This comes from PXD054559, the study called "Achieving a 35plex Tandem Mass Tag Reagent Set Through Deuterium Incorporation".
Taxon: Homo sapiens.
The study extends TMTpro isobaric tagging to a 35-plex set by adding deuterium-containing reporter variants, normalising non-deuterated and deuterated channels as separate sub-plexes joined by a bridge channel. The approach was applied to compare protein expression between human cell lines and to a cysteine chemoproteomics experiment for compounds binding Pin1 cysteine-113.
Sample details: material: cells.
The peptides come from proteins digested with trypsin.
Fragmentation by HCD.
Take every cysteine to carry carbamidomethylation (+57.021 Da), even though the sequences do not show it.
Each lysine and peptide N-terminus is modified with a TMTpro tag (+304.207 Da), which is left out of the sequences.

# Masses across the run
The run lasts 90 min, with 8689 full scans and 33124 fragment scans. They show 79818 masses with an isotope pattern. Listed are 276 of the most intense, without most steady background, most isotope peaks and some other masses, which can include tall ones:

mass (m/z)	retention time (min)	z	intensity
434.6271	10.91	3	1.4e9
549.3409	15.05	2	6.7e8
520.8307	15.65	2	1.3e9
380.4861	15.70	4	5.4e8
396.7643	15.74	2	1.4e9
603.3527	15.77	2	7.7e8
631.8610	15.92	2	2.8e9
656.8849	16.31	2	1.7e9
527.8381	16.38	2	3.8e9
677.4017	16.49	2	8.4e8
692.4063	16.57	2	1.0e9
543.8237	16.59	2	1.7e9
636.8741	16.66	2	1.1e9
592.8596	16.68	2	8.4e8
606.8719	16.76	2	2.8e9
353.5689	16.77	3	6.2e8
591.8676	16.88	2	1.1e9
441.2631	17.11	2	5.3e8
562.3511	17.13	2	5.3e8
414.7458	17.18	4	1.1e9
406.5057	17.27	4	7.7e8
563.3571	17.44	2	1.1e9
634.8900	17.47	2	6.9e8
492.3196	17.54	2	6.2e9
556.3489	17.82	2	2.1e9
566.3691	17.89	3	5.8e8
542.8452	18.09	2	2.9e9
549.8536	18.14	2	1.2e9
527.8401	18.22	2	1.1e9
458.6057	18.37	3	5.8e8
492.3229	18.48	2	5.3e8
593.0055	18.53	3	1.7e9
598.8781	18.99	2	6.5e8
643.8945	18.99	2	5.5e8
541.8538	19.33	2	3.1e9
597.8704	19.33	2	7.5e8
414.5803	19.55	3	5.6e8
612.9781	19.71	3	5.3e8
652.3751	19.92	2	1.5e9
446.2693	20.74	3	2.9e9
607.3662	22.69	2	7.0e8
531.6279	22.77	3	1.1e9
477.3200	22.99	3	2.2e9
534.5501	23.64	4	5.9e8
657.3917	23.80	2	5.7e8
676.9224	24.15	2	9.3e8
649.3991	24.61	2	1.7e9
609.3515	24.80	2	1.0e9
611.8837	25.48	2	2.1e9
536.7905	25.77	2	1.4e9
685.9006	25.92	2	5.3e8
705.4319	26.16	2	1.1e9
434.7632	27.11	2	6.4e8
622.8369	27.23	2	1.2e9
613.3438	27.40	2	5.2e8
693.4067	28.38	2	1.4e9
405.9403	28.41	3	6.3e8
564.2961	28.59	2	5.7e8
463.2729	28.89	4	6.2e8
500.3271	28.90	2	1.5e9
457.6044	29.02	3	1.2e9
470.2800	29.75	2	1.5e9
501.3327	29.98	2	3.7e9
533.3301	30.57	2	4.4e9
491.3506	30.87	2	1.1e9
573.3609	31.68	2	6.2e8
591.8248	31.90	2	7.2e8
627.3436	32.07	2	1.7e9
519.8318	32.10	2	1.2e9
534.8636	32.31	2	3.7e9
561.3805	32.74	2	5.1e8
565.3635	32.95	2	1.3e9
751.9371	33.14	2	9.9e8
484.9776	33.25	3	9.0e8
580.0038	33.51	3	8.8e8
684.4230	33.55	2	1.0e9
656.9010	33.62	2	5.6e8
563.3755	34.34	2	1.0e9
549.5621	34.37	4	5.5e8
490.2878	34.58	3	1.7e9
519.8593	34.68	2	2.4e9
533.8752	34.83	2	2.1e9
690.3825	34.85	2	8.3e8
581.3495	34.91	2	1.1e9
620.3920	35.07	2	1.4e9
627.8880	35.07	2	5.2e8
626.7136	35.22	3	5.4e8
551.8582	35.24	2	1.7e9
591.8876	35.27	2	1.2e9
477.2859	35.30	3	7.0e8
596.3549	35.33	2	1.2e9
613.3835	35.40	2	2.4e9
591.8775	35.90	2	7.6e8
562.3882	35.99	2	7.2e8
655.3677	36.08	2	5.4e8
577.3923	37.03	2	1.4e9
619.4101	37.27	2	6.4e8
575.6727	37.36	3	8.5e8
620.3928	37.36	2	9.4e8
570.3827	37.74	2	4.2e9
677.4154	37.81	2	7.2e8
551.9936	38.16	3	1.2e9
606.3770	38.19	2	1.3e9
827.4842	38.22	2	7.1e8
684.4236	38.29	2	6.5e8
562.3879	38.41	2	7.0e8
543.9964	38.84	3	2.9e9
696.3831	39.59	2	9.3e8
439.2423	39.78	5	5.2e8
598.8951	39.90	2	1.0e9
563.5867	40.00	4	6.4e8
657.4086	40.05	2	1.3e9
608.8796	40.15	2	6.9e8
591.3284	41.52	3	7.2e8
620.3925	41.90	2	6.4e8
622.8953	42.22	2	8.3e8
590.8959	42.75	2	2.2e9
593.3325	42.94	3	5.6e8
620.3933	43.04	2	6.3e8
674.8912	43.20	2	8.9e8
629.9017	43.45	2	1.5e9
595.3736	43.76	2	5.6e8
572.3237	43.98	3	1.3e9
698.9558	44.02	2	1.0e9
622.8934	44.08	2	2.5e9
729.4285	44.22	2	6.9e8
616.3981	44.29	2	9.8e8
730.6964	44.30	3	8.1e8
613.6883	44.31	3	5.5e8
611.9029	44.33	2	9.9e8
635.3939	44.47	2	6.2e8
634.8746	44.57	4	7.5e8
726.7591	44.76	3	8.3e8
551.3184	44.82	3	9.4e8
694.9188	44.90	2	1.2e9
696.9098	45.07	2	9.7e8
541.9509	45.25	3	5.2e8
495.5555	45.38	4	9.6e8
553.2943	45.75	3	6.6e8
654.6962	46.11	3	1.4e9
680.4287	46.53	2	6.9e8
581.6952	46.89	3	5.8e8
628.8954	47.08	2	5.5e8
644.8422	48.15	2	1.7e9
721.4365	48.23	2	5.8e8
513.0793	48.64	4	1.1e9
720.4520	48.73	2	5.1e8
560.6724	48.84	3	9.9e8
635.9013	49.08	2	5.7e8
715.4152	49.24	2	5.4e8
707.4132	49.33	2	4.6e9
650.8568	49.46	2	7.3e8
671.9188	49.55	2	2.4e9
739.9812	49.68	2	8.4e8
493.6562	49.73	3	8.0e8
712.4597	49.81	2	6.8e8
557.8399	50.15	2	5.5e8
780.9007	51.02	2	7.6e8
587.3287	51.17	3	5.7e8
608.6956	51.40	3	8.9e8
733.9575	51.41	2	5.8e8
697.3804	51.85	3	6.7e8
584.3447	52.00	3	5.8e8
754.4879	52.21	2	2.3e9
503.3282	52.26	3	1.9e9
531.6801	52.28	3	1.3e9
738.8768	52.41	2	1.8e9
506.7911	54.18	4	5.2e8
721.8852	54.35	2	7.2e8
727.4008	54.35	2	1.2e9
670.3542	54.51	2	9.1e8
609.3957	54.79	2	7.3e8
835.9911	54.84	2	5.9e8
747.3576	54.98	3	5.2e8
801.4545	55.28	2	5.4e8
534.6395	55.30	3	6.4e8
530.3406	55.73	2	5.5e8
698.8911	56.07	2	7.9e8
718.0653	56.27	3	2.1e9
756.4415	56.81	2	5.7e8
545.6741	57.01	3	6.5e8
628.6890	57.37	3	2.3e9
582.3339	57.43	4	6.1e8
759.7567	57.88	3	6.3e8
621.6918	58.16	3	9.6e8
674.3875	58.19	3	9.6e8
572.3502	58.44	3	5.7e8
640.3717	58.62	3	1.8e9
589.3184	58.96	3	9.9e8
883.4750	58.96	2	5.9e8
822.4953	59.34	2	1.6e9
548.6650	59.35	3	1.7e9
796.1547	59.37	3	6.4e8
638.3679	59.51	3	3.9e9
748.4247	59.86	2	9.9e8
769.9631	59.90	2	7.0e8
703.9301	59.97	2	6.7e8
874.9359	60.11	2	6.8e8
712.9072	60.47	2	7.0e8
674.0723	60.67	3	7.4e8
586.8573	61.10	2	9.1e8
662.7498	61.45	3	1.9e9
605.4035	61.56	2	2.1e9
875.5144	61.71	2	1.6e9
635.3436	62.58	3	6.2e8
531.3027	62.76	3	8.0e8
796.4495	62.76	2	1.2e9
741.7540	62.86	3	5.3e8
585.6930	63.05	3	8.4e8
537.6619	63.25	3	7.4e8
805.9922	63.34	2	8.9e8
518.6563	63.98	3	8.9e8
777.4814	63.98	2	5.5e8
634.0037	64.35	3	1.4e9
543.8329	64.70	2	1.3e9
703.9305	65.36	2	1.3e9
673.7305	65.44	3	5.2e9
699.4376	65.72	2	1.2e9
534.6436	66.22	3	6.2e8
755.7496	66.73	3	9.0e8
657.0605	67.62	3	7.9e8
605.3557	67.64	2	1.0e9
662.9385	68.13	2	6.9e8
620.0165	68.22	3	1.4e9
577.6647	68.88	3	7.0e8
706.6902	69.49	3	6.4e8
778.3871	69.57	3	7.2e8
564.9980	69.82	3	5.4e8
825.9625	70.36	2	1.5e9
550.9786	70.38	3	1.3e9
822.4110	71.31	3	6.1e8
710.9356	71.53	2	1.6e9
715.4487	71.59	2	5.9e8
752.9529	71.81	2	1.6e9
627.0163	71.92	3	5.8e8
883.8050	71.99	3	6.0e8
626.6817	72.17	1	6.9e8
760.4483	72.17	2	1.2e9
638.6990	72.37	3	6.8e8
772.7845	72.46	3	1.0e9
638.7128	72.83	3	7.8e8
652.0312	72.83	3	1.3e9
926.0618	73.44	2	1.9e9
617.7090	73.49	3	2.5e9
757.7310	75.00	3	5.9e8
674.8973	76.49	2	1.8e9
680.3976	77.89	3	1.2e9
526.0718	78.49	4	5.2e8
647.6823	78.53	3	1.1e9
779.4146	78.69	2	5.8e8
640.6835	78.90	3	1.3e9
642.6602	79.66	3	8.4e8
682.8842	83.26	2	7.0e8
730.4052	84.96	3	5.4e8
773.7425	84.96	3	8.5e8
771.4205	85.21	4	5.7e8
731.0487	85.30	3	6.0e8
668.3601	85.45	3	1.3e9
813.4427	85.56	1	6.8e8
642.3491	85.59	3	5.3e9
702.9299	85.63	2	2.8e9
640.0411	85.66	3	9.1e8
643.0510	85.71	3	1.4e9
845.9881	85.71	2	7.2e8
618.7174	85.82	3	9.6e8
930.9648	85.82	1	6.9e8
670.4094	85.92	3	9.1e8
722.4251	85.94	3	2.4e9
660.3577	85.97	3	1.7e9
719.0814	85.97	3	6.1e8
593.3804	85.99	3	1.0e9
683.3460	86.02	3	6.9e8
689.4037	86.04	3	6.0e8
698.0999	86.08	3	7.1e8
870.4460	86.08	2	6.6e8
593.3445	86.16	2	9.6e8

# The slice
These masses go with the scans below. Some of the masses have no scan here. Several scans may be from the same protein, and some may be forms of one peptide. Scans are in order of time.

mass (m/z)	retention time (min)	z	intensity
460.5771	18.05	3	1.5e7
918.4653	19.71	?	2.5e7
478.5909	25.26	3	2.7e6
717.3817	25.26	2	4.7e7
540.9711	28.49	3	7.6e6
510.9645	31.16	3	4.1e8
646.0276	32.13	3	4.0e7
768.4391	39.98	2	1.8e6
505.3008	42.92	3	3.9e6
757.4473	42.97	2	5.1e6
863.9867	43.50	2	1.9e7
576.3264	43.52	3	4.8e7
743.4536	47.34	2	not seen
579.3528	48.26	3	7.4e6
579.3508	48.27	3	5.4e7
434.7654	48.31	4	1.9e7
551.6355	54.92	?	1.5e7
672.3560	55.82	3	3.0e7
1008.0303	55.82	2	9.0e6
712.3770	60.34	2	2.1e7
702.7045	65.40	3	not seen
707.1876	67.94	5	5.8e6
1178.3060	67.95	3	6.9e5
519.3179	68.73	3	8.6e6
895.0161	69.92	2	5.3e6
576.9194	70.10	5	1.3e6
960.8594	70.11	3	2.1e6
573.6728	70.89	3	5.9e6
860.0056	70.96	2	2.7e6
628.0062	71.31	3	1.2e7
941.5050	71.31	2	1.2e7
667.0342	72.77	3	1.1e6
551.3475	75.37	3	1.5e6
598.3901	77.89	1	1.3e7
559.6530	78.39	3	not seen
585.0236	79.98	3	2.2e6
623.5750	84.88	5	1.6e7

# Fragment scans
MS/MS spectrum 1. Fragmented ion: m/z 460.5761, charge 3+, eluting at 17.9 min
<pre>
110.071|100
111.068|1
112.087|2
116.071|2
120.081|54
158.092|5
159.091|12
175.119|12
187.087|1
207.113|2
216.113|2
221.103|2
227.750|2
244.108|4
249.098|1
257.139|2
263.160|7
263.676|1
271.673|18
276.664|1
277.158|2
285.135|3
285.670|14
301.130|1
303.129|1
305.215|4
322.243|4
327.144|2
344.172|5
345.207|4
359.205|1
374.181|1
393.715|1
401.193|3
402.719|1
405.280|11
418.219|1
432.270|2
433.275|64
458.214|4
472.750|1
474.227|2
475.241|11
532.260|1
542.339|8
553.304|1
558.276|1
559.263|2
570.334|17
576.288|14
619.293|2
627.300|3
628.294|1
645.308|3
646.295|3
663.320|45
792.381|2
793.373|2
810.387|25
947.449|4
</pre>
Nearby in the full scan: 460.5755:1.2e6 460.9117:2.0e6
Identified fragments: 175.119 [y1]; 418.219 [y3]; 475.241 [y4]; 576.288 [y5]; 663.320 [y6]; 810.387 [y7]; 947.449 [y8]; 474.227 [y8²⁺]; 433.275 [b1]; 570.334 [b2]; 285.670 [b2²⁺]; 359.205 [b3²⁺]; 402.719 [b4²⁺]; 158.092 [y1-NH3]; 344.172 [y2-NH3]; 401.193 [y3-NH3]; 458.214 [y4-NH3]; 558.276 [y5-H2O]; 559.263 [y5-NH3]; 645.308 [y6-H2O]; 646.295 [y6-NH3]; 792.381 [y7-H2O]; 553.304 [b2-NH3]; 276.664 [b2-H2O²⁺]; 277.158 [b2-NH3²⁺]; 393.715 [b4-H2O²⁺]; 472.750 [b6-H2O²⁺]; 405.280 [a1]; 542.339 [a2]; 216.113 [GW-CO internal]; 244.108 [GW internal]; 257.139 [HF-CO internal]; 285.135 [HF internal]; 301.130 [GGW internal]; 303.129 [STGG internal]; 110.071 [immonium H]; 112.087 [immonium R-NH3]; 120.081 [immonium F]; 159.091 [immonium W]; 305.215 [tag ion]
Hits:
- QHFSTGGWR (99%)
Protein: (E3-independent) E2 ubiquitin-conjugating enzyme (UBE2O, Q9C0C9)

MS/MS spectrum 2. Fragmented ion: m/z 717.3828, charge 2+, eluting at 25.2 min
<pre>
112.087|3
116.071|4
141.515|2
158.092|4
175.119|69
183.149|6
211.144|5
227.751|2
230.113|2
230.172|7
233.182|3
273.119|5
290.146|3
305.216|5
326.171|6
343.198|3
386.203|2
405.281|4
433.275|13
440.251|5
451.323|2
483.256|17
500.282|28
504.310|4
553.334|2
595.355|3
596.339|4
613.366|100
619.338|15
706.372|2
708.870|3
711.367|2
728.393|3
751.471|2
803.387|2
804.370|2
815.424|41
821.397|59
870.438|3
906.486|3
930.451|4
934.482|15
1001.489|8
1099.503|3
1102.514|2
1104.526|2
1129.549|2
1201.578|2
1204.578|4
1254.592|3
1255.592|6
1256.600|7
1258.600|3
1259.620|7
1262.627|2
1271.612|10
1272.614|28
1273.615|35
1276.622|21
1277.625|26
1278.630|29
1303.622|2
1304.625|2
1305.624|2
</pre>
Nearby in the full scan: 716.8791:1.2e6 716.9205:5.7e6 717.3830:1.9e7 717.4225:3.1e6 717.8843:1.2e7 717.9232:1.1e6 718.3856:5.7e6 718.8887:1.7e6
Identified fragments: 175.119 [y1]; 290.146 [y2]; 500.282 [y4]; 613.366 [y5]; 728.393 [y6]; 815.424 [y7]; 930.451 [y8]; 1001.489 [y9]; 433.275 [b1]; 504.310 [b2]; 619.338 [b3]; 706.372 [b4]; 821.397 [b5]; 934.482 [b6]; 158.092 [y1-NH3]; 273.119 [y2-NH3]; 386.203 [y3-NH3]; 483.256 [y4-NH3]; 595.355 [y5-H2O]; 596.339 [y5-NH3]; 711.367 [y6-NH3]; 803.387 [b5-H2O]; 804.370 [b5-NH3]; 405.281 [a1]; 906.486 [a6]; 708.870 [p-NH3²⁺]; 183.149 [IP-CO internal]; 211.144 [IP internal]; 326.171 [DIP internal]; 112.087 [immonium R-NH3]; 305.216 [tag ion]
Hits:
- QADSDIPLDR (99%)
Protein: Large ribosomal subunit protein mL62 (MRPL58, Q14197)

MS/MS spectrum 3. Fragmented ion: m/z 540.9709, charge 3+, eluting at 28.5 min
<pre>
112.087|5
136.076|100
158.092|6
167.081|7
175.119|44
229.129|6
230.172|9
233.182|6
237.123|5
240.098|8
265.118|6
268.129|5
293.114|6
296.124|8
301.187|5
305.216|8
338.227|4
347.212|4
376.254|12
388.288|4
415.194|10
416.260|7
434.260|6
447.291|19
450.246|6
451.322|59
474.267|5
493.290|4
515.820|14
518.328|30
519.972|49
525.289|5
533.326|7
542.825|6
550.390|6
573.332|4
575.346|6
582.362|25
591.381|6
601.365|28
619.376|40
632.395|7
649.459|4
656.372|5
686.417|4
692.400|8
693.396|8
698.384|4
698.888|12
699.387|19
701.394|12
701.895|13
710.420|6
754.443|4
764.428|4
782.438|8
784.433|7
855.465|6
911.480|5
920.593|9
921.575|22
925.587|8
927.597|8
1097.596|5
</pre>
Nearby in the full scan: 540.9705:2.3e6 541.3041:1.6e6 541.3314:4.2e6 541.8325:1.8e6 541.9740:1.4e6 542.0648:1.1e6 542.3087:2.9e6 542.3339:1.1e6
Identified fragments: 451.322 [y1]; 582.362 [y2]; 710.420 [y3]; 376.254 [b1]; 447.291 [b2]; 518.328 [b3]; 619.376 [b4]; 782.438 [b5]; 911.480 [b6]; 693.396 [y3-NH3]; 601.365 [b4-H2O]; 764.428 [b5-H2O]; 591.381 [a4]; 754.443 [a5]; 237.123 [TY-CO internal]; 265.118 [TY internal]; 293.114 [YE internal]; 136.076 [immonium Y]; 305.216 [tag ion]
Hits:
- AAATYEQMK (99%)
Protein: Dehydrogenase/reductase SDR family member 11 (DHRS11, Q6UWP2)

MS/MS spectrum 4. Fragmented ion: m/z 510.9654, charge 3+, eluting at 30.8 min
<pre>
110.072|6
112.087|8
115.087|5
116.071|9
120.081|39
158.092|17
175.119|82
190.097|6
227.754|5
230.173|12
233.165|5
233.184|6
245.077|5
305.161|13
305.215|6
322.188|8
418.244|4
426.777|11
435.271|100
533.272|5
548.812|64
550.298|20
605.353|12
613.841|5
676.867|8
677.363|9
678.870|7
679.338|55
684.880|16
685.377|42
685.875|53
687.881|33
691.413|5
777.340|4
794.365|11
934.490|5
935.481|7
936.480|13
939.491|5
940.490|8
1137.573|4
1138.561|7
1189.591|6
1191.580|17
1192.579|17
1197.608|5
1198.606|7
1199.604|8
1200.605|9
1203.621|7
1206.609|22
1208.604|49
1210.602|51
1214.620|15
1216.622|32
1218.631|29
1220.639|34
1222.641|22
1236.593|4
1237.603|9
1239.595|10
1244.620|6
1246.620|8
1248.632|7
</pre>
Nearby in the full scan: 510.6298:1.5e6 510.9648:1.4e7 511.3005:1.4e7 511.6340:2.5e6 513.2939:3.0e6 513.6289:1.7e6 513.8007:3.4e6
Identified fragments: 175.119 [y1]; 322.188 [y2]; 435.271 [y3]; 550.298 [y4]; 679.338 [y5]; 794.365 [y6]; 426.777 [b2²⁺]; 548.812 [b4²⁺]; 605.353 [b5²⁺]; 158.092 [y1-NH3]; 305.161 [y2-NH3]; 418.244 [y3-NH3]; 533.272 [y4-NH3]; 777.340 [y6-NH3]; 112.087 [immonium R-NH3]; 120.081 [immonium F]; 305.215 [tag ion]
Hits:
- KDEDLFR (99%)
Protein: Barrier-to-autointegration factor (BANF1, O75531)

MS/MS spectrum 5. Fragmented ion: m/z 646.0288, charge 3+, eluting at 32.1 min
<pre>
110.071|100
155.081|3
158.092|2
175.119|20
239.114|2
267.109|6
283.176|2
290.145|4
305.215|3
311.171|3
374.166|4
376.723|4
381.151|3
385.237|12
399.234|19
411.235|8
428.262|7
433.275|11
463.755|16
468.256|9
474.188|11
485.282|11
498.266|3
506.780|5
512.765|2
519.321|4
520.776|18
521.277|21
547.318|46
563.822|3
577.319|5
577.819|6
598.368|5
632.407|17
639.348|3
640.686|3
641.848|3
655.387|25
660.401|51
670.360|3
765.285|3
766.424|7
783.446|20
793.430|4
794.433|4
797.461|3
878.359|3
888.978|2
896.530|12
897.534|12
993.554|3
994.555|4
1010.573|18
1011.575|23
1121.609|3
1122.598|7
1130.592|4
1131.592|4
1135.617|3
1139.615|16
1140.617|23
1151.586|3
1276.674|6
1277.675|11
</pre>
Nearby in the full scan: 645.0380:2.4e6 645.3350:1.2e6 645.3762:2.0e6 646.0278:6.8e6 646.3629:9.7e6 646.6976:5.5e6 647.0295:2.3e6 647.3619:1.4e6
Identified fragments: 175.119 [y1]; 428.262 [y4]; 485.282 [y5]; 598.368 [y6]; 655.387 [y7]; 783.446 [y8]; 896.530 [y9]; 1010.573 [y10]; 1139.615 [y11]; 1276.674 [y12]; 433.275 [b1]; 547.318 [b2]; 660.401 [b3]; 797.461 [b4]; 399.234 [b4²⁺]; 463.755 [b5²⁺]; 520.776 [b6²⁺]; 577.319 [b7²⁺]; 158.092 [y1-NH3]; 411.235 [y4-NH3]; 468.256 [y5-NH3]; 766.424 [y8-NH3]; 993.554 [y10-NH3]; 1121.609 [y11-H2O]; 1122.598 [y11-NH3]; 1135.617 [b7-H2O]; 794.433 [b12-H2O²⁺]; 519.321 [a2]; 632.407 [a3]; 155.081 [GP internal]; 239.114 [HE-CO internal]; 267.109 [HE internal]; 311.171 [GPGV internal]; 381.151 [HEN internal]; 110.071 [immonium H]; 305.215 [tag ion]; 521.277 [b6²⁺+i]; 577.819 [b7²⁺+i]; 897.534 [y9+i]; 994.555 [y10-NH3+i]
Hits:
- QNLHENLQGLGPGVR (99%)
Protein: Paladin (PALD1, Q9ULE6)

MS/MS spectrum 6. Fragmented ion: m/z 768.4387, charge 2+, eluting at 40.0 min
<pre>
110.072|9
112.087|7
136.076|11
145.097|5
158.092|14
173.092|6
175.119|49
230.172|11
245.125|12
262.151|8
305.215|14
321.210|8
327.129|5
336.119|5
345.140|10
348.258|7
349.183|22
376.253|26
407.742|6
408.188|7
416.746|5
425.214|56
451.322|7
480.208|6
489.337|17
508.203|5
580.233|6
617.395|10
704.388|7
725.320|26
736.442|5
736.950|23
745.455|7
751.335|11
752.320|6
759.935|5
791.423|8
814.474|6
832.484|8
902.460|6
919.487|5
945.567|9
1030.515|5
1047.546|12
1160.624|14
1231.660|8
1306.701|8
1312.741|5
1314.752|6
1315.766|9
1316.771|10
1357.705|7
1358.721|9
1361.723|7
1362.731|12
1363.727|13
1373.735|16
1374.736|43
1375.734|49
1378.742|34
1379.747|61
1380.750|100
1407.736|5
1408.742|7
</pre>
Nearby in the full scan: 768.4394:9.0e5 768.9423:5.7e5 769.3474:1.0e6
Identified fragments: 175.119 [y1]; 262.151 [y2]; 349.183 [y3]; 704.388 [y6]; 791.423 [y7]; 919.487 [y8]; 1047.546 [y9]; 1160.624 [y10]; 376.253 [b1]; 489.337 [b2]; 617.395 [b3]; 745.455 [b4]; 832.484 [b5]; 945.567 [b6]; 158.092 [y1-NH3]; 245.125 [y2-NH3]; 902.460 [y8-NH3]; 1030.515 [y9-NH3]; 814.474 [b5-H2O]; 348.258 [a1]; 759.935 [p-NH3²⁺]; 112.087 [immonium R-NH3]; 305.215 [tag ion]
Hits:
- AIQQSLLESSR (99%)
Protein: Ankyrin repeat domain-containing protein 13A (ANKRD13A, Q8IZ07)

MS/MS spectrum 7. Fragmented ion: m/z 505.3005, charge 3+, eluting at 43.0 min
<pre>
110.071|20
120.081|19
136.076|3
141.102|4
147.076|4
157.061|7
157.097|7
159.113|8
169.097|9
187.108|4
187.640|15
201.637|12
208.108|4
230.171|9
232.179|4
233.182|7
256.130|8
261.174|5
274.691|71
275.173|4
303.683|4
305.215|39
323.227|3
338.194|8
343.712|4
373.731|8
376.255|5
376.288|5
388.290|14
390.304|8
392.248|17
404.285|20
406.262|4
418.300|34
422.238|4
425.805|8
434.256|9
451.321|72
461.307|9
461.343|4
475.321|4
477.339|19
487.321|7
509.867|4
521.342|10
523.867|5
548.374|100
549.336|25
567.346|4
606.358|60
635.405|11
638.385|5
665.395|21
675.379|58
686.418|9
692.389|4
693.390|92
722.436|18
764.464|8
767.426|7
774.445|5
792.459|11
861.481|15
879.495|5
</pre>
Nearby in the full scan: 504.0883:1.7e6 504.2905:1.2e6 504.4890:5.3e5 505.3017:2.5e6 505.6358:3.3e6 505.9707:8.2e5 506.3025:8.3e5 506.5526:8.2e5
Identified fragments: 451.321 [y1]; 548.374 [y2]; 274.691 [y2²⁺]; 635.405 [y3]; 722.436 [y4]; 549.336 [b2]; 606.358 [b3]; 693.390 [b4]; 792.459 [b5]; 879.495 [b6]; 675.379 [b4-H2O]; 774.445 [b5-H2O]; 861.481 [b6-H2O]; 521.342 [a2]; 665.395 [a4]; 764.464 [a5]; 159.113 [SV-CO internal]; 169.097 [SV-H2O internal]; 187.108 [SV internal]; 120.081 [immonium F]; 305.215 [tag ion]
Hits:
- PFGSVSSPK (99%)
Protein: PDZ and LIM domain protein 5 (PDLIM5, Q96HC4)

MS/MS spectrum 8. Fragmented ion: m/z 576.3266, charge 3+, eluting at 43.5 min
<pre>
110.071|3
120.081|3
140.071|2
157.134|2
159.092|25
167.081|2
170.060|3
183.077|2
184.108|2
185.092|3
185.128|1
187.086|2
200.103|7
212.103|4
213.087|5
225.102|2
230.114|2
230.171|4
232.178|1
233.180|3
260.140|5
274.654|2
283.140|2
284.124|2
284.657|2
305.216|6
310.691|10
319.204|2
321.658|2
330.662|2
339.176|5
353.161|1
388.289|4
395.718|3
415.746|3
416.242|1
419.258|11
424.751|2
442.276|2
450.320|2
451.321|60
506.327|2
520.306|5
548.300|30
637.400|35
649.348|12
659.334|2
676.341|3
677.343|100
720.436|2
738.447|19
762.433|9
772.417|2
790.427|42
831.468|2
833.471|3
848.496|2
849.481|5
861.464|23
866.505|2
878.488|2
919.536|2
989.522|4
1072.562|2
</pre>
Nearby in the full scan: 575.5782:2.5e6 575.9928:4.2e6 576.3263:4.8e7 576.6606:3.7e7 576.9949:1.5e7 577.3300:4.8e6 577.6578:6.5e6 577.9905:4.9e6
Identified fragments: 451.321 [y1]; 637.400 [y2]; 319.204 [y2²⁺]; 738.447 [y3]; 866.505 [y4]; 419.258 [b1]; 548.300 [b2]; 677.343 [b3]; 790.427 [b4]; 861.464 [b5]; 989.522 [b6]; 310.691 [y2-NH3²⁺]; 720.436 [y3-H2O]; 848.496 [y4-H2O]; 849.481 [y4-NH3]; 424.751 [y4-H2O²⁺]; 919.536 [y5-H2O]; 659.334 [b3-H2O]; 772.417 [b4-H2O]; 1072.562 [b7-H2O]; 520.306 [a2]; 649.348 [a3]; 762.433 [a4]; 833.471 [a5]; 157.134 [LA-CO internal]; 185.128 [LA internal]; 200.103 [AQ internal]; 212.103 [QT-H2O internal]; 230.114 [QT internal]; 159.092 [immonium W]; 305.216 [tag ion]
Hits:
- NEELAQTWK (99%)
Protein: Nuclear protein localization protein 4 homolog (NPLOC4, Q8TAT6)

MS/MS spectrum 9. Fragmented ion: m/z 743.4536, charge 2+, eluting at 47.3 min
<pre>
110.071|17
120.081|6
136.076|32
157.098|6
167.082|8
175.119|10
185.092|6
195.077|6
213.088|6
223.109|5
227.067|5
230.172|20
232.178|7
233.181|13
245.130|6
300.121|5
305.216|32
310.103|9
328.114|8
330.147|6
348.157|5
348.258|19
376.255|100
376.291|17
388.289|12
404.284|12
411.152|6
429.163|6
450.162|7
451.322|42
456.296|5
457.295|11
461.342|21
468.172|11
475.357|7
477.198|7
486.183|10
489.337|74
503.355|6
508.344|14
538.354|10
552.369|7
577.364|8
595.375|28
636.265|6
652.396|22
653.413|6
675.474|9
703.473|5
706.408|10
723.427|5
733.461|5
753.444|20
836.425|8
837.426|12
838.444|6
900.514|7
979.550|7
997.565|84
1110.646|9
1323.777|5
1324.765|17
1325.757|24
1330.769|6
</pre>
Identified fragments: 451.322 [y1]; 508.344 [y2]; 595.375 [y3]; 652.396 [y4]; 753.444 [y5]; 900.514 [y6]; 997.565 [y7]; 1110.646 [y8]; 376.255 [b1]; 489.337 [b2]; 733.461 [b4]; 577.364 [y3-H2O]; 979.550 [y7-H2O]; 348.258 [a1]; 461.342 [a2]; 245.130 [PF internal]; 120.081 [immonium F]; 305.216 [tag ion]
Hits:
- AIPFTGSGK (99%)
Protein: Exophilin-5 (EXPH5, Q8NEV8)

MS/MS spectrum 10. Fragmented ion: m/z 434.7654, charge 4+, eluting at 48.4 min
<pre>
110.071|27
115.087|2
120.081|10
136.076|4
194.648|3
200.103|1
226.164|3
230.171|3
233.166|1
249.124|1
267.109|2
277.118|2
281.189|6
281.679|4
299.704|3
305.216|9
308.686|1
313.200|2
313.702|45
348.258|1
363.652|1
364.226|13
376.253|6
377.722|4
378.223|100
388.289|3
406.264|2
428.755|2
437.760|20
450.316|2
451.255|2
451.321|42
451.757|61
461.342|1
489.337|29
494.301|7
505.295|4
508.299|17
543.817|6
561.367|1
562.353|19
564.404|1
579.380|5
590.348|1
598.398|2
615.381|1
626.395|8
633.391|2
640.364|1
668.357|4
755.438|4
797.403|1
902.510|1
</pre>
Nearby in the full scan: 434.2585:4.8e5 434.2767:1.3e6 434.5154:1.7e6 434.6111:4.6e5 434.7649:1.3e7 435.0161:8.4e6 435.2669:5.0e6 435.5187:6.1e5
Identified fragments: 451.321 [y1]; 226.164 [y1²⁺]; 579.380 [y2]; 376.253 [b1]; 489.337 [b2]; 626.395 [b3]; 313.702 [b3²⁺]; 755.438 [b4]; 378.223 [b4²⁺]; 902.510 [b5]; 451.757 [b5²⁺]; 508.299 [b6²⁺]; 543.817 [b7²⁺]; 561.367 [y2-H2O]; 562.353 [y2-NH3]; 281.679 [y2-NH3²⁺]; 633.391 [y3-NH3]; 348.258 [a1]; 461.342 [a2]; 598.398 [a3]; 200.103 [AQ internal]; 249.124 [EF-CO internal]; 267.109 [HE internal]; 277.118 [EF internal]; 110.071 [immonium H]; 120.081 [immonium F]; 305.216 [tag ion]
Hits:
- AIHEFLAAQK (99%)
Protein: Biorientation of chromosomes in cell division protein 1 (BOD1, Q96IK1)

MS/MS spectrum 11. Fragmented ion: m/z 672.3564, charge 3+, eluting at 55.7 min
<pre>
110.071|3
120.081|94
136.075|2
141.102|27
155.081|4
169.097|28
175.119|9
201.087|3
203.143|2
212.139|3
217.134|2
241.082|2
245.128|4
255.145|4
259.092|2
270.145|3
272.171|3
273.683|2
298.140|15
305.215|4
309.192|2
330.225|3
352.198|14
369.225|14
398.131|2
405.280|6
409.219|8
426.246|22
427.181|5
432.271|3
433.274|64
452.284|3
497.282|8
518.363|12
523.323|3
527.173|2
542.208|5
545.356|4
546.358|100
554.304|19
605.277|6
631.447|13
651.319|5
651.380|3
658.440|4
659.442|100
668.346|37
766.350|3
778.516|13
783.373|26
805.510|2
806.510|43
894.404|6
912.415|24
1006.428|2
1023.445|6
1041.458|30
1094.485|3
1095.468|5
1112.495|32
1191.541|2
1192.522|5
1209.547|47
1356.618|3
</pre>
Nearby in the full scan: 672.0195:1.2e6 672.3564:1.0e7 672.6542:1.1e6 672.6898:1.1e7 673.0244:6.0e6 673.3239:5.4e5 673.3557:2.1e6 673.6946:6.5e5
Identified fragments: 175.119 [y1]; 272.171 [y2]; 369.225 [y3]; 426.246 [y4]; 497.282 [y5]; 554.304 [y6]; 668.346 [y7]; 783.373 [y8]; 912.415 [y9]; 1041.458 [y10]; 1112.495 [y11]; 1209.547 [y12]; 605.277 [y12²⁺]; 1356.618 [y13]; 433.274 [b1]; 546.358 [b2]; 659.442 [b3]; 806.510 [b4]; 255.145 [y2-NH3]; 352.198 [y3-NH3]; 409.219 [y4-NH3]; 651.319 [y7-NH3]; 766.350 [y8-NH3]; 894.404 [y9-H2O]; 1023.445 [y10-H2O]; 1094.485 [y11-H2O]; 1095.468 [y11-NH3]; 1191.541 [y12-H2O]; 1192.522 [y12-NH3]; 405.280 [a1]; 518.363 [a2]; 631.447 [a3]; 778.516 [a4]; 141.102 [PA-CO internal]; 155.081 [GP internal]; 169.097 [PA internal]; 201.087 [AE internal]; 217.134 [FP-CO internal]; 241.082 [EE-H2O internal]; 245.128 [FP internal]; 259.092 [EE internal]; 298.140 [PAE internal]; 427.181 [PAEE internal]; 542.208 [PAEED internal]; 120.081 [immonium F]; 305.215 [tag ion]
Hits:
- QLLFPAEEDNGAGPPR (99%)
Protein: Rho guanine nucleotide exchange factor 1 (ARHGEF1, Q92888)

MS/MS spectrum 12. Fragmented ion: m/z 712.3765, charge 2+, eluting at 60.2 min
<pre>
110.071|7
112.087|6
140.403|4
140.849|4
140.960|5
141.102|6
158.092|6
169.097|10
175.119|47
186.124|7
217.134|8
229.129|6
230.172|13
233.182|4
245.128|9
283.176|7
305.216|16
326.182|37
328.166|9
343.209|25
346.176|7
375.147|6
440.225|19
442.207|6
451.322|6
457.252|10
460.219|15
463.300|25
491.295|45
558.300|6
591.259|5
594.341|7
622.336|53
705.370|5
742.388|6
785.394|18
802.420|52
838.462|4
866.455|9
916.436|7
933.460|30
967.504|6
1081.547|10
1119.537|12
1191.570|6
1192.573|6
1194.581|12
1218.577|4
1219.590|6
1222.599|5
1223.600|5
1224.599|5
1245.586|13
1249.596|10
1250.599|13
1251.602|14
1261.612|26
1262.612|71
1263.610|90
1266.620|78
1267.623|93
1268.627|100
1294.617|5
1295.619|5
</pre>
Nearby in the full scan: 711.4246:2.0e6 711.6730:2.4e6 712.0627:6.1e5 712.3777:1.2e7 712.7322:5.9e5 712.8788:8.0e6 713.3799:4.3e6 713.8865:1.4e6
Identified fragments: 175.119 [y1]; 343.209 [y3]; 457.252 [y4]; 229.129 [y4²⁺]; 558.300 [y5]; 705.370 [y6]; 802.420 [y7]; 933.460 [y8]; 491.295 [b1]; 622.336 [b2]; 866.455 [b4]; 967.504 [b5]; 1081.547 [b6]; 158.092 [y1-NH3]; 326.182 [y3-NH3]; 440.225 [y4-NH3]; 785.394 [y7-NH3]; 916.436 [y8-NH3]; 463.300 [a1]; 594.341 [a2]; 838.462 [a4]; 328.166 [PFT-H2O internal]; 346.176 [PFT internal]; 460.219 [PFTN internal]; 112.087 [immonium R-NH3]; 305.216 [tag ion]
Hits:
- WMPFTNPAR (99%)
Protein: DNA methyltransferase 1-associated protein 1 (DMAP1, Q9NPF5)

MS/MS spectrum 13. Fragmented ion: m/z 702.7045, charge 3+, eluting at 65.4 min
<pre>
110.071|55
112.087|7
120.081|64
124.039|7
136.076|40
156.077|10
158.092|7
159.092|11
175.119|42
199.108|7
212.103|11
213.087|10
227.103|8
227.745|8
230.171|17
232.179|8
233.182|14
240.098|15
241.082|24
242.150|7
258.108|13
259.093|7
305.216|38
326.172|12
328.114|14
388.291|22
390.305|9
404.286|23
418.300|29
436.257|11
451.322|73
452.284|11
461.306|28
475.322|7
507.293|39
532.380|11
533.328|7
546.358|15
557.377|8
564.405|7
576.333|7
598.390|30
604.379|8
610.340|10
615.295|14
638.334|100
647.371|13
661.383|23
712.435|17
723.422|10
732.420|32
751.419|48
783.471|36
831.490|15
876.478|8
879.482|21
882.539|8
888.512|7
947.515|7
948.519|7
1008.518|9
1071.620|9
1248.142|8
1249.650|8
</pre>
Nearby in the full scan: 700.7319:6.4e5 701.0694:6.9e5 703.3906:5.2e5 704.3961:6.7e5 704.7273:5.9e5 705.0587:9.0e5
Identified fragments: 451.322 [y1]; 598.390 [y2]; 712.435 [y3]; 436.257 [b1]; 507.293 [b2]; 638.334 [b3]; 751.419 [b4]; 879.482 [b5]; 1008.518 [b6]; 610.340 [a3]; 723.422 [a4]; 120.081 [immonium F]; 305.216 [tag ion]
Hits:
- MAMIQEEEQNFK (99%)
Protein: Probable E3 ubiquitin-protein ligase TRIML2 (TRIML2, Q8N7C3)

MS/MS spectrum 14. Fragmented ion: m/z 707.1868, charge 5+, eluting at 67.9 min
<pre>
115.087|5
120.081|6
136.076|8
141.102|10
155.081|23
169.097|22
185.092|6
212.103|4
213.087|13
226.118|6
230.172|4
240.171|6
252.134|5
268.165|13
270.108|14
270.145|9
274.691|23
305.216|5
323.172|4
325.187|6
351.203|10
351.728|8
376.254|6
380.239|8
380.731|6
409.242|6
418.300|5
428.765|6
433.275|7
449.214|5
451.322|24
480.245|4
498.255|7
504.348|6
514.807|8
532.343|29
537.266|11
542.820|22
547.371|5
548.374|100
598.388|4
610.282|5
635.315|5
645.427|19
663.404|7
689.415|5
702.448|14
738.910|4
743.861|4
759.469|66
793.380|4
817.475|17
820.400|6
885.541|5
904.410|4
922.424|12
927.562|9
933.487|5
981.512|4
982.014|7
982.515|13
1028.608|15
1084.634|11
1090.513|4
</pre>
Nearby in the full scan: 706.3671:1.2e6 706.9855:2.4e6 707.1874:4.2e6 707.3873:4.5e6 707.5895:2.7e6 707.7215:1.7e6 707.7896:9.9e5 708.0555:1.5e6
Identified fragments: 451.322 [y1]; 548.374 [y2]; 274.691 [y2²⁺]; 663.404 [y3]; 380.731 [y4²⁺]; 817.475 [y5]; 409.242 [y5²⁺]; 1084.634 [y8]; 542.820 [y8²⁺]; 376.254 [b1]; 433.275 [b2]; 532.343 [b3]; 645.427 [b4]; 702.448 [b5]; 759.469 [b6]; 927.562 [b8]; 1028.608 [b9]; 504.348 [a3]; 141.102 [PA-CO internal]; 155.081 [GP internal]; 169.097 [PA internal]; 185.092 [PD-CO internal]; 212.103 [GGP internal]; 213.087 [PD internal]; 226.118 [GPA internal]; 252.134 [PGP internal]; 268.165 [PAV internal]; 270.108 [GPD internal]; 270.145 [PAT internal]; 323.172 [PGPA internal]; 325.187 [LGGP internal]; 498.255 [PAVTE internal]; 537.266 [PGLGPD internal]; 305.216 [tag ion]
Hits:
- AGVLGGPATPASGPGPASAEPAVTEPGLGPDPK with an M+1 precursor (90%)
Protein: DNA methyltransferase 1-associated protein 1 (DMAP1, Q9NPF5)

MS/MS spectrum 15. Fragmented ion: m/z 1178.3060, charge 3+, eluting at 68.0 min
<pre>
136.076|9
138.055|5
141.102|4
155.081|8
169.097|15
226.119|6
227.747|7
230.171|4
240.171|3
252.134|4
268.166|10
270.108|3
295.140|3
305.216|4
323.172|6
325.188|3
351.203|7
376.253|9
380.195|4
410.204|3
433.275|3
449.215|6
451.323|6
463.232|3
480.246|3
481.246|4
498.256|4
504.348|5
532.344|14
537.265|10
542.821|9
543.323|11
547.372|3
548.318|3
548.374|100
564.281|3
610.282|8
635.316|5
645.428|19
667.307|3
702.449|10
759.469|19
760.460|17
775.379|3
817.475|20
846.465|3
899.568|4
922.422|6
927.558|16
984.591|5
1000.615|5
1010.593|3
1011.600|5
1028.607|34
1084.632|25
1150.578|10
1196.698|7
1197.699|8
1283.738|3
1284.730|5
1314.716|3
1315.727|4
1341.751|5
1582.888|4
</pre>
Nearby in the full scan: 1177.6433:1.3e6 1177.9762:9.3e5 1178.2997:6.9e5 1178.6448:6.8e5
Identified fragments: 451.323 [y1]; 548.374 [y2]; 760.460 [y4]; 817.475 [y5]; 1084.632 [y8]; 542.821 [y8²⁺]; 1314.716 [y10]; 376.253 [b1]; 433.275 [b2]; 532.344 [b3]; 645.428 [b4]; 702.449 [b5]; 759.469 [b6]; 927.558 [b8]; 1028.607 [b9]; 1196.698 [b11]; 1283.738 [b12]; 1010.593 [b9-H2O]; 504.348 [a3]; 899.568 [a8]; 1000.615 [a9]; 141.102 [PA-CO internal]; 155.081 [GP internal]; 169.097 [PA internal]; 226.119 [GPA internal]; 252.134 [PGP internal]; 268.166 [PAV internal]; 270.108 [GPD internal]; 323.172 [PGPA internal]; 325.188 [LGGP internal]; 410.204 [PASGP internal]; 498.256 [PAVTE internal]; 537.265 [PGLGPD internal]; 305.216 [tag ion]; 543.323 [y8²⁺+i]; 1011.600 [b9-H2O+i]; 1197.699 [b11+i]; 1315.727 [y10+i]
Hits:
- AGVLGGPATPASGPGPASAEPAVTEPGLGPDPK with an M+2 precursor (99%)
Protein: DNA methyltransferase 1-associated protein 1 (DMAP1, Q9NPF5)

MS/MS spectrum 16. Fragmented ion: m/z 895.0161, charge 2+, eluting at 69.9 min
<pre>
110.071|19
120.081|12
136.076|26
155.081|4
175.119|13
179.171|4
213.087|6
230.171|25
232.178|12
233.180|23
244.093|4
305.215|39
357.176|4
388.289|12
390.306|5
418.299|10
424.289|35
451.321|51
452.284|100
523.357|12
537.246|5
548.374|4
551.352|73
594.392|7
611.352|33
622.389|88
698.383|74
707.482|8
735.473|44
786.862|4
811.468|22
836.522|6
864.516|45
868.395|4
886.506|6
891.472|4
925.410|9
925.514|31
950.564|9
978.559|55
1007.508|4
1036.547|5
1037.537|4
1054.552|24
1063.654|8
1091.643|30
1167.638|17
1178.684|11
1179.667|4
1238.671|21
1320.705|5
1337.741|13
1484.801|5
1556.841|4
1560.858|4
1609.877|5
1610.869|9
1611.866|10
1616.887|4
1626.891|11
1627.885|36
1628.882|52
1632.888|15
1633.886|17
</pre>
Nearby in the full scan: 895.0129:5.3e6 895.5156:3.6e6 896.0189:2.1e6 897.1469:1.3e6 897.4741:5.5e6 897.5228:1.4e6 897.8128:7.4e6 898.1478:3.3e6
Identified fragments: 451.321 [y1]; 611.352 [y2]; 698.383 [y3]; 811.468 [y4]; 925.514 [y5]; 1054.552 [y6]; 1167.638 [y7]; 1238.671 [y8]; 1337.741 [y9]; 452.284 [b1]; 551.352 [b2]; 622.389 [b3]; 735.473 [b4]; 864.516 [b5]; 978.559 [b6]; 1091.643 [b7]; 1178.684 [b8]; 1036.547 [y6-H2O]; 1320.705 [b9-H2O]; 424.289 [a1]; 523.357 [a2]; 594.392 [a3]; 707.482 [a4]; 836.522 [a5]; 950.564 [a6]; 1063.654 [a7]; 886.506 [p-NH3²⁺]; 244.093 [EN internal]; 357.176 [LEN internal]; 120.081 [immonium F]; 305.215 [tag ion]
Hits:
- FVALENISCK (99%)
Protein: Nuclear protein localization protein 4 homolog (NPLOC4, Q8TAT6)

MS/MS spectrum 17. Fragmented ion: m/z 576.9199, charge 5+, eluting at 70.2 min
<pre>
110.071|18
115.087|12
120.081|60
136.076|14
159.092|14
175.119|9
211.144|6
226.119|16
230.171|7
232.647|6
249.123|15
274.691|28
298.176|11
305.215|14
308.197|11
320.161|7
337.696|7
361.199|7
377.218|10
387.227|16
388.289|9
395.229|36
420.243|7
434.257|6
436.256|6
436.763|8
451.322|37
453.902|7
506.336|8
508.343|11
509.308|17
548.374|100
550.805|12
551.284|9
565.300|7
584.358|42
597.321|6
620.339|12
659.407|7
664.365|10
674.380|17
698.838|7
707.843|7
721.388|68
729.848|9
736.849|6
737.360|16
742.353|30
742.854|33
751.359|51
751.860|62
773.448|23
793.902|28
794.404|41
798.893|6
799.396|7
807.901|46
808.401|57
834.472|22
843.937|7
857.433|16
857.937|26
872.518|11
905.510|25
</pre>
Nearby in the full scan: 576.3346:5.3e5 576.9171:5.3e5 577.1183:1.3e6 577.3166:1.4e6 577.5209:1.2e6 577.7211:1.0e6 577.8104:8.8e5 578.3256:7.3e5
Identified fragments: 451.322 [y1]; 548.374 [y2]; 274.691 [y2²⁺]; 584.358 [y8²⁺]; 436.256 [b1]; 565.300 [b2]; 707.843 [b9²⁺]; 751.359 [b10²⁺]; 807.901 [b11²⁺]; 857.433 [b12²⁺]; 659.407 [y3-NH3]; 698.838 [b9-H2O²⁺]; 742.353 [b10-H2O²⁺]; 742.854 [b10-NH3²⁺]; 798.893 [b11-H2O²⁺]; 799.396 [b11-NH3²⁺]; 298.176 [PLS internal]; 308.197 [PPL internal]; 395.229 [PPLS internal]; 620.339 [PPLSPQ internal]; 136.076 [immonium Y]; 305.215 [tag ion]; 751.860 [b10²⁺+i]; 808.401 [b11²⁺+i]; 857.937 [b12²⁺+i]
Hits:
- MESMNRPYTSLVPPLSPQPK (90%)
Protein: Ras-associated and pleckstrin homology domains-containing protein 1 (RAPH1, Q70E73)

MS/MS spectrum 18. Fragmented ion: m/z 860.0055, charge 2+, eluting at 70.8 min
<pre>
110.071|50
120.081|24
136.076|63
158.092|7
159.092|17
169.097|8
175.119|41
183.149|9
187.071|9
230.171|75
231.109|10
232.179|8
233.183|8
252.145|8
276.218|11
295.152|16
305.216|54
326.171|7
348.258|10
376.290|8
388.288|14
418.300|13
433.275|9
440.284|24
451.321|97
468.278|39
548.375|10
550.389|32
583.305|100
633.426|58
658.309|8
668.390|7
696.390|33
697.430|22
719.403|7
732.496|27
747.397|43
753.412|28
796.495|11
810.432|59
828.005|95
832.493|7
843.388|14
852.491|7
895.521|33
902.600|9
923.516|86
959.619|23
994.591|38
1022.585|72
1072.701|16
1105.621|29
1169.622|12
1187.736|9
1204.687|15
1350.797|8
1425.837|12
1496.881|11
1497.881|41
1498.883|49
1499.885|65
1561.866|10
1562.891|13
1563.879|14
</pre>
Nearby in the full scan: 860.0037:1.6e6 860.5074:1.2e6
Identified fragments: 451.321 [y1]; 550.389 [y2]; 697.430 [y3]; 796.495 [y4]; 468.278 [b1]; 583.305 [b2]; 696.390 [b3]; 753.412 [b4]; 810.432 [b5]; 923.516 [b6]; 1022.585 [b7]; 1169.622 [b8]; 633.426 [y3-CH4SO]; 732.496 [y4-CH4SO]; 902.600 [y6-CH4SO]; 959.619 [y7-CH4SO]; 1072.701 [y8-CH4SO]; 1187.736 [y9-CH4SO]; 1105.621 [b8-CH4SO]; 1204.687 [b9-CH4SO]; 440.284 [a1]; 668.390 [a3]; 895.521 [a6]; 994.591 [a7]; 828.005 [p-CH4SO²⁺]; 136.076 [immonium Y]; 305.216 [tag ion]
Hits:
- YDLGGLVM[Oxidation]VK (99%)
Protein: Nicotinate-nucleotide pyrophosphorylase [carboxylating] (QPRT, Q15274)

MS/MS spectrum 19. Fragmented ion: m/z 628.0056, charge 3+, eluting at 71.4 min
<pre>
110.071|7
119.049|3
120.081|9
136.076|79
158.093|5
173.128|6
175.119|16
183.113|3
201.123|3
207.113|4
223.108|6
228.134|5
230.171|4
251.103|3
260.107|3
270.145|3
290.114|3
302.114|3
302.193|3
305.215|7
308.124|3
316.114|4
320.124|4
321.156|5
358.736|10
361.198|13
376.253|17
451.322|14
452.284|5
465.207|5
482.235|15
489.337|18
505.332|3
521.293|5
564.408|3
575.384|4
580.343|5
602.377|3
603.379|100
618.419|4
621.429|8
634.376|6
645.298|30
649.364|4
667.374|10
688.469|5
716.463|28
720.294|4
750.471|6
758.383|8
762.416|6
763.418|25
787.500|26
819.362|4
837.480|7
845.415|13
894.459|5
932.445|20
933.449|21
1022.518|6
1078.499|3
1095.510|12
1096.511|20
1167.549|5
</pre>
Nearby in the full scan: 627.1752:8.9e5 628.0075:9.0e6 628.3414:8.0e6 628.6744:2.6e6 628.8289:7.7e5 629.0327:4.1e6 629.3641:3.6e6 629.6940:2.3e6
Identified fragments: 175.119 [y1]; 482.235 [y4]; 645.298 [y5]; 758.383 [y6]; 845.415 [y7]; 932.445 [y8]; 1095.510 [y9]; 376.253 [b1]; 489.337 [b2]; 603.379 [b3]; 716.463 [b4]; 787.500 [b5]; 158.093 [y1-NH3]; 321.156 [y2-NH3]; 465.207 [y4-NH3]; 575.384 [a3]; 688.469 [a4]; 173.128 [SI-CO internal]; 183.113 [SI-H2O internal]; 201.123 [SI internal]; 223.108 [YS-CO internal]; 228.134 [LN internal]; 251.103 [YS internal]; 290.114 [YGS-H2O internal]; 308.124 [YGS internal]; 136.076 [immonium Y]; 305.215 [tag ion]; 933.449 [y8+i]
Hits:
- ALNLAYSSIYGSYR (99%)
Protein: Cytoplasmic FMR1-interacting protein 1 (CYFIP1, Q7L576)

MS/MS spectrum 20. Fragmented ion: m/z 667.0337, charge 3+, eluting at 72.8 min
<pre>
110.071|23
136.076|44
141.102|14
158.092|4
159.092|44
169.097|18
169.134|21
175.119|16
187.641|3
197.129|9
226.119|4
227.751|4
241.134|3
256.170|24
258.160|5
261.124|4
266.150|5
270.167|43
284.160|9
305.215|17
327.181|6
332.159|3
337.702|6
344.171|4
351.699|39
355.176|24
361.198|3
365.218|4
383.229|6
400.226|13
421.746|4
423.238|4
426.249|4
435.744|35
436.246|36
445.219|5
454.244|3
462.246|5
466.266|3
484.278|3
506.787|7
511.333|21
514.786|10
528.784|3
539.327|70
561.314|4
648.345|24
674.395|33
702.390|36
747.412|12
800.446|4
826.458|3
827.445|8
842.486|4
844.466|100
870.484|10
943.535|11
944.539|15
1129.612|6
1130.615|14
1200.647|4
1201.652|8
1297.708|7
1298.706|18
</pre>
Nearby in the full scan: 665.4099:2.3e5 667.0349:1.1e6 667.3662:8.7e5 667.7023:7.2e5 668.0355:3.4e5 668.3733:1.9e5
Identified fragments: 175.119 [y1]; 361.198 [y2]; 462.246 [y3]; 561.314 [y4]; 648.345 [y5]; 747.412 [y6]; 844.466 [y7]; 943.535 [y8]; 1129.612 [y9]; 1200.647 [y10]; 1297.708 [y11]; 539.327 [b2]; 270.167 [b2²⁺]; 702.390 [b3]; 351.699 [b3²⁺]; 400.226 [b4²⁺]; 870.484 [b5]; 435.744 [b5²⁺]; 528.784 [b6²⁺]; 158.092 [y1-NH3]; 344.171 [y2-NH3]; 445.219 [y3-NH3]; 826.458 [y7-H2O]; 827.445 [y7-NH3]; 511.333 [a2]; 674.395 [a3]; 842.486 [a5]; 141.102 [PA-CO internal]; 169.097 [PA internal]; 169.134 [VP-CO internal]; 197.129 [VP internal]; 261.124 [YP internal]; 266.150 [PVS-H2O internal]; 284.160 [PVS internal]; 332.159 [YPA internal]; 355.176 [PAW internal]; 383.229 [VPVS internal]; 454.244 [PAWV internal]; 484.278 [PVSVT internal]; 110.071 [immonium H]; 136.076 [immonium Y]; 159.092 [immonium W]; 305.215 [tag ion]; 436.246 [b5²⁺+i]
Hits:
- PHYPAWVPVSVTWR (99%)
Protein: Immunoglobulin superfamily member 3 (IGSF3, O75054)

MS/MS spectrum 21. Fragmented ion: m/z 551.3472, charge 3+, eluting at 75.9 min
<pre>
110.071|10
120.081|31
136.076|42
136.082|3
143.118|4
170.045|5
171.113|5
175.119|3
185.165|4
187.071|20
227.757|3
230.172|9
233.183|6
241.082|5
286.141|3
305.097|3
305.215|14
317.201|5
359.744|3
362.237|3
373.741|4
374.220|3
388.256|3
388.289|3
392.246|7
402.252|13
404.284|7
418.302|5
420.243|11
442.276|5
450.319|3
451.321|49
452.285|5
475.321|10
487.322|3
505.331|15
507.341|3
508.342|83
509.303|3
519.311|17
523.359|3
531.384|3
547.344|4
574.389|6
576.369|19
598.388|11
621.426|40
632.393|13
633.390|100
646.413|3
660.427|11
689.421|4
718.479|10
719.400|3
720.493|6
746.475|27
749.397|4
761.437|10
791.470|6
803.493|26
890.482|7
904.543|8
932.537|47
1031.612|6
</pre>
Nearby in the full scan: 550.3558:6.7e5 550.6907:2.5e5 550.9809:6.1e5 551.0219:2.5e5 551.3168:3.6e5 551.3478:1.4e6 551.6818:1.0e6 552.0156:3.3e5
Identified fragments: 451.321 [y1]; 508.342 [y2]; 621.426 [y3]; 720.493 [y4]; 392.246 [b1]; 505.331 [b2]; 576.369 [b3]; 633.390 [b4]; 746.475 [b5]; 803.493 [b6]; 932.537 [b7]; 1031.612 [b8]; 487.322 [b2-H2O]; 718.479 [a5]; 904.543 [a7]; 143.118 [GI-CO internal]; 171.113 [GI internal]; 187.071 [GE internal]; 286.141 [GEV internal]; 305.215 [tag ion]
Hits:
- SLAGIGEVLGK (99%)
Protein: Barrier-to-autointegration factor (BANF1, O75531)

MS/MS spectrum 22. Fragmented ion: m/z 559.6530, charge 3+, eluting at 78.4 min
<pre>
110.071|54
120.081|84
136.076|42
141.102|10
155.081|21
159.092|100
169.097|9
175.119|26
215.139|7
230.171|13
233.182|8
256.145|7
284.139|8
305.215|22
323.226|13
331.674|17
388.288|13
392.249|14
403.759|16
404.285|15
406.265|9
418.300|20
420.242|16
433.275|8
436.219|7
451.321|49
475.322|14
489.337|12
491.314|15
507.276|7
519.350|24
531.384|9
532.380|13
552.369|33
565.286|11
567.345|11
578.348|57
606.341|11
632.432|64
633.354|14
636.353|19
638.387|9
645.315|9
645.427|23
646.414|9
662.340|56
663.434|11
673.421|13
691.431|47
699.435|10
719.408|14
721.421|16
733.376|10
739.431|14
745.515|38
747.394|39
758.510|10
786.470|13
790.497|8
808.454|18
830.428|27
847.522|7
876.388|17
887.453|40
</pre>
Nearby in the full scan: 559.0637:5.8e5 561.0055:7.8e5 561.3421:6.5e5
Identified fragments: 175.119 [y1]; 565.286 [y4]; 662.340 [y5]; 331.674 [y5²⁺]; 733.376 [y6]; 830.428 [y7]; 887.453 [y8]; 392.249 [b1]; 491.314 [b2]; 578.348 [b3]; 691.431 [b4]; 790.497 [b5]; 847.522 [b6]; 645.315 [y5-NH3]; 673.421 [b4-H2O]; 663.434 [a4]; 120.081 [immonium F]; 159.092 [immonium W]; 305.215 [tag ion]
Hits:
- SVSLVGPAPWGFR (99%)
Protein: PDZ and LIM domain protein 5 (PDLIM5, Q96HC4)

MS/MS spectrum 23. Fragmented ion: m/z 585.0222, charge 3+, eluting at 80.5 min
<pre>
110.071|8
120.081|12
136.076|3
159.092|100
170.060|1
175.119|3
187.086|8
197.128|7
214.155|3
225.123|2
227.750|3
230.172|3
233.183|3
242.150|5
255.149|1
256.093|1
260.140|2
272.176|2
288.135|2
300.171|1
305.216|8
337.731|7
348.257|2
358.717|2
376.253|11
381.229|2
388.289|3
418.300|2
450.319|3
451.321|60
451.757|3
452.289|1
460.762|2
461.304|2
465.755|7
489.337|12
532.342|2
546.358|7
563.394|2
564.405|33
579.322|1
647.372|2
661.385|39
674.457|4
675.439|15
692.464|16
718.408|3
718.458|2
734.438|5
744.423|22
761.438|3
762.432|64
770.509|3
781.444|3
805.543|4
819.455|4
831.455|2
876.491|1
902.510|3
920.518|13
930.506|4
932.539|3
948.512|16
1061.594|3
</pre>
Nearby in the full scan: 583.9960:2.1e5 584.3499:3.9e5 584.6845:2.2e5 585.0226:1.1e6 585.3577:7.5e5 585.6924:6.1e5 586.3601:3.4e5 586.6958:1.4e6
Identified fragments: 451.321 [y1]; 564.405 [y2]; 692.464 [y3]; 805.543 [y4]; 376.253 [b1]; 489.337 [b2]; 546.358 [b3]; 661.385 [b4]; 762.432 [b5]; 948.512 [b6]; 1061.594 [b7]; 674.457 [y3-H2O]; 675.439 [y3-NH3]; 744.423 [b5-H2O]; 930.506 [b6-H2O]; 348.257 [a1]; 734.438 [a5]; 920.518 [a6]; 214.155 [LQ-CO internal]; 242.150 [LQ internal]; 260.140 [TW-CO internal]; 272.176 [WL-CO internal]; 288.135 [TW internal]; 300.171 [WL internal]; 159.092 [immonium W]; 305.216 [tag ion]
Hits:
- ALGDTWLQIK (99%)
Protein: Transcription cofactor vestigial-like protein 4 (VGLL4, Q14135)

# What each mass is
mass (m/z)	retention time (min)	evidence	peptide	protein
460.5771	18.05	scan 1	QHFSTGGWR	UBE2O
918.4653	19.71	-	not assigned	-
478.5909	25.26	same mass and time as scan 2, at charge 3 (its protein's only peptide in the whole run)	QADSDIPLDR	MRPL58 (rests on one peptide)
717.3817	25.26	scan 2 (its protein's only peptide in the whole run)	QADSDIPLDR	MRPL58 (rests on one peptide)
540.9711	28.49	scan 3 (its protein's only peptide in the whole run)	AAATYEQMK	DHRS11 (rests on one peptide)
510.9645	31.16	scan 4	KDEDLFR	BANF1
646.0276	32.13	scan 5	QNLHENLQGLGPGVR	PALD1
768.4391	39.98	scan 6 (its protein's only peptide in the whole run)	AIQQSLLESSR	ANKRD13A (rests on one peptide)
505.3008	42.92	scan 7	PFGSVSSPK	PDLIM5
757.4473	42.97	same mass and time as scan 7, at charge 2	PFGSVSSPK	PDLIM5
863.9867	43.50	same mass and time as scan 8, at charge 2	NEELAQTWK	NPLOC4
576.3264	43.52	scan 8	NEELAQTWK	NPLOC4
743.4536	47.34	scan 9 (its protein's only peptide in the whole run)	AIPFTGSGK	EXPH5 (rests on one peptide)
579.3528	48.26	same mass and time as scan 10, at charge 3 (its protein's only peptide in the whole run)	AIHEFLAAQK	BOD1 (rests on one peptide)
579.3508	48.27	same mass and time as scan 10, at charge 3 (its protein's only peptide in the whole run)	AIHEFLAAQK	BOD1 (rests on one peptide)
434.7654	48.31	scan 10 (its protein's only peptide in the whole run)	AIHEFLAAQK	BOD1 (rests on one peptide)
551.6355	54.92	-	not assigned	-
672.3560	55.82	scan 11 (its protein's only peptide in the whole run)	QLLFPAEEDNGAGPPR	ARHGEF1 (rests on one peptide)
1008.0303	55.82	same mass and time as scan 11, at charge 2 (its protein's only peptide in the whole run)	QLLFPAEEDNGAGPPR	ARHGEF1 (rests on one peptide)
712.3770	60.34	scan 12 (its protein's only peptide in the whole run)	WMPFTNPAR	DMAP1 (rests on one peptide)
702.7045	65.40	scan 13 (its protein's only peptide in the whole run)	MAMIQEEEQNFK	TRIML2 (rests on one peptide)
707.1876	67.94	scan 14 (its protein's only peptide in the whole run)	AGVLGGPATPASGPGPASAEPAVTEPGLGPDPK with an M+1 precursor	DMAP1 (rests on one peptide)
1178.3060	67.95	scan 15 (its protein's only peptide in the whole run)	AGVLGGPATPASGPGPASAEPAVTEPGLGPDPK with an M+2 precursor	DMAP1 (rests on one peptide)
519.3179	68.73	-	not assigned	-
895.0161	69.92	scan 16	FVALENISCK	NPLOC4
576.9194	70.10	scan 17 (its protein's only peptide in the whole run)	MESMNRPYTSLVPPLSPQPK	RAPH1 (rests on one peptide)
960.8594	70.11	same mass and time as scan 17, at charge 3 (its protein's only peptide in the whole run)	MESMNRPYTSLVPPLSPQPK	RAPH1 (rests on one peptide)
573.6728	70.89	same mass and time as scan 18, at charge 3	YDLGGLVM[Oxidation]VK	QPRT
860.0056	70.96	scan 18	YDLGGLVM[Oxidation]VK	QPRT
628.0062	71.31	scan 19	ALNLAYSSIYGSYR	CYFIP1
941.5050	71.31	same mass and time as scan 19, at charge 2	ALNLAYSSIYGSYR	CYFIP1
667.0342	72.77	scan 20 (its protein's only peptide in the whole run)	PHYPAWVPVSVTWR	IGSF3 (rests on one peptide)
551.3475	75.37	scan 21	SLAGIGEVLGK	BANF1
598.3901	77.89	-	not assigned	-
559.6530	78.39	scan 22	SVSLVGPAPWGFR	PDLIM5
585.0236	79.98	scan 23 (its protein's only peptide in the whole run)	ALGDTWLQIK	VGLL4 (rests on one peptide)
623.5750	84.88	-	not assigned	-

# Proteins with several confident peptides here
- Scans 4 and 21: 2 peptides of Barrier-to-autointegration factor (BANF1, O75531). These scans cover residues 22-32 and 54-60 of its 89 residues.
- Scans 7 and 22: 2 peptides of PDZ and LIM domain protein 5 (PDLIM5, Q96HC4). These scans cover residues 5-17 and 131-139 of its 596 residues.
- Scans 8 and 16: 2 peptides of Nuclear protein localization protein 4 homolog (NPLOC4, Q8TAT6). These scans cover residues 180-189 and 536-544 of its 608 residues.
- Scans 12, 14 and 15: 2 peptides of DNA methyltransferase 1-associated protein 1 (DMAP1, Q9NPF5). These scans cover residues 97-105 and 401-433 of its 467 residues.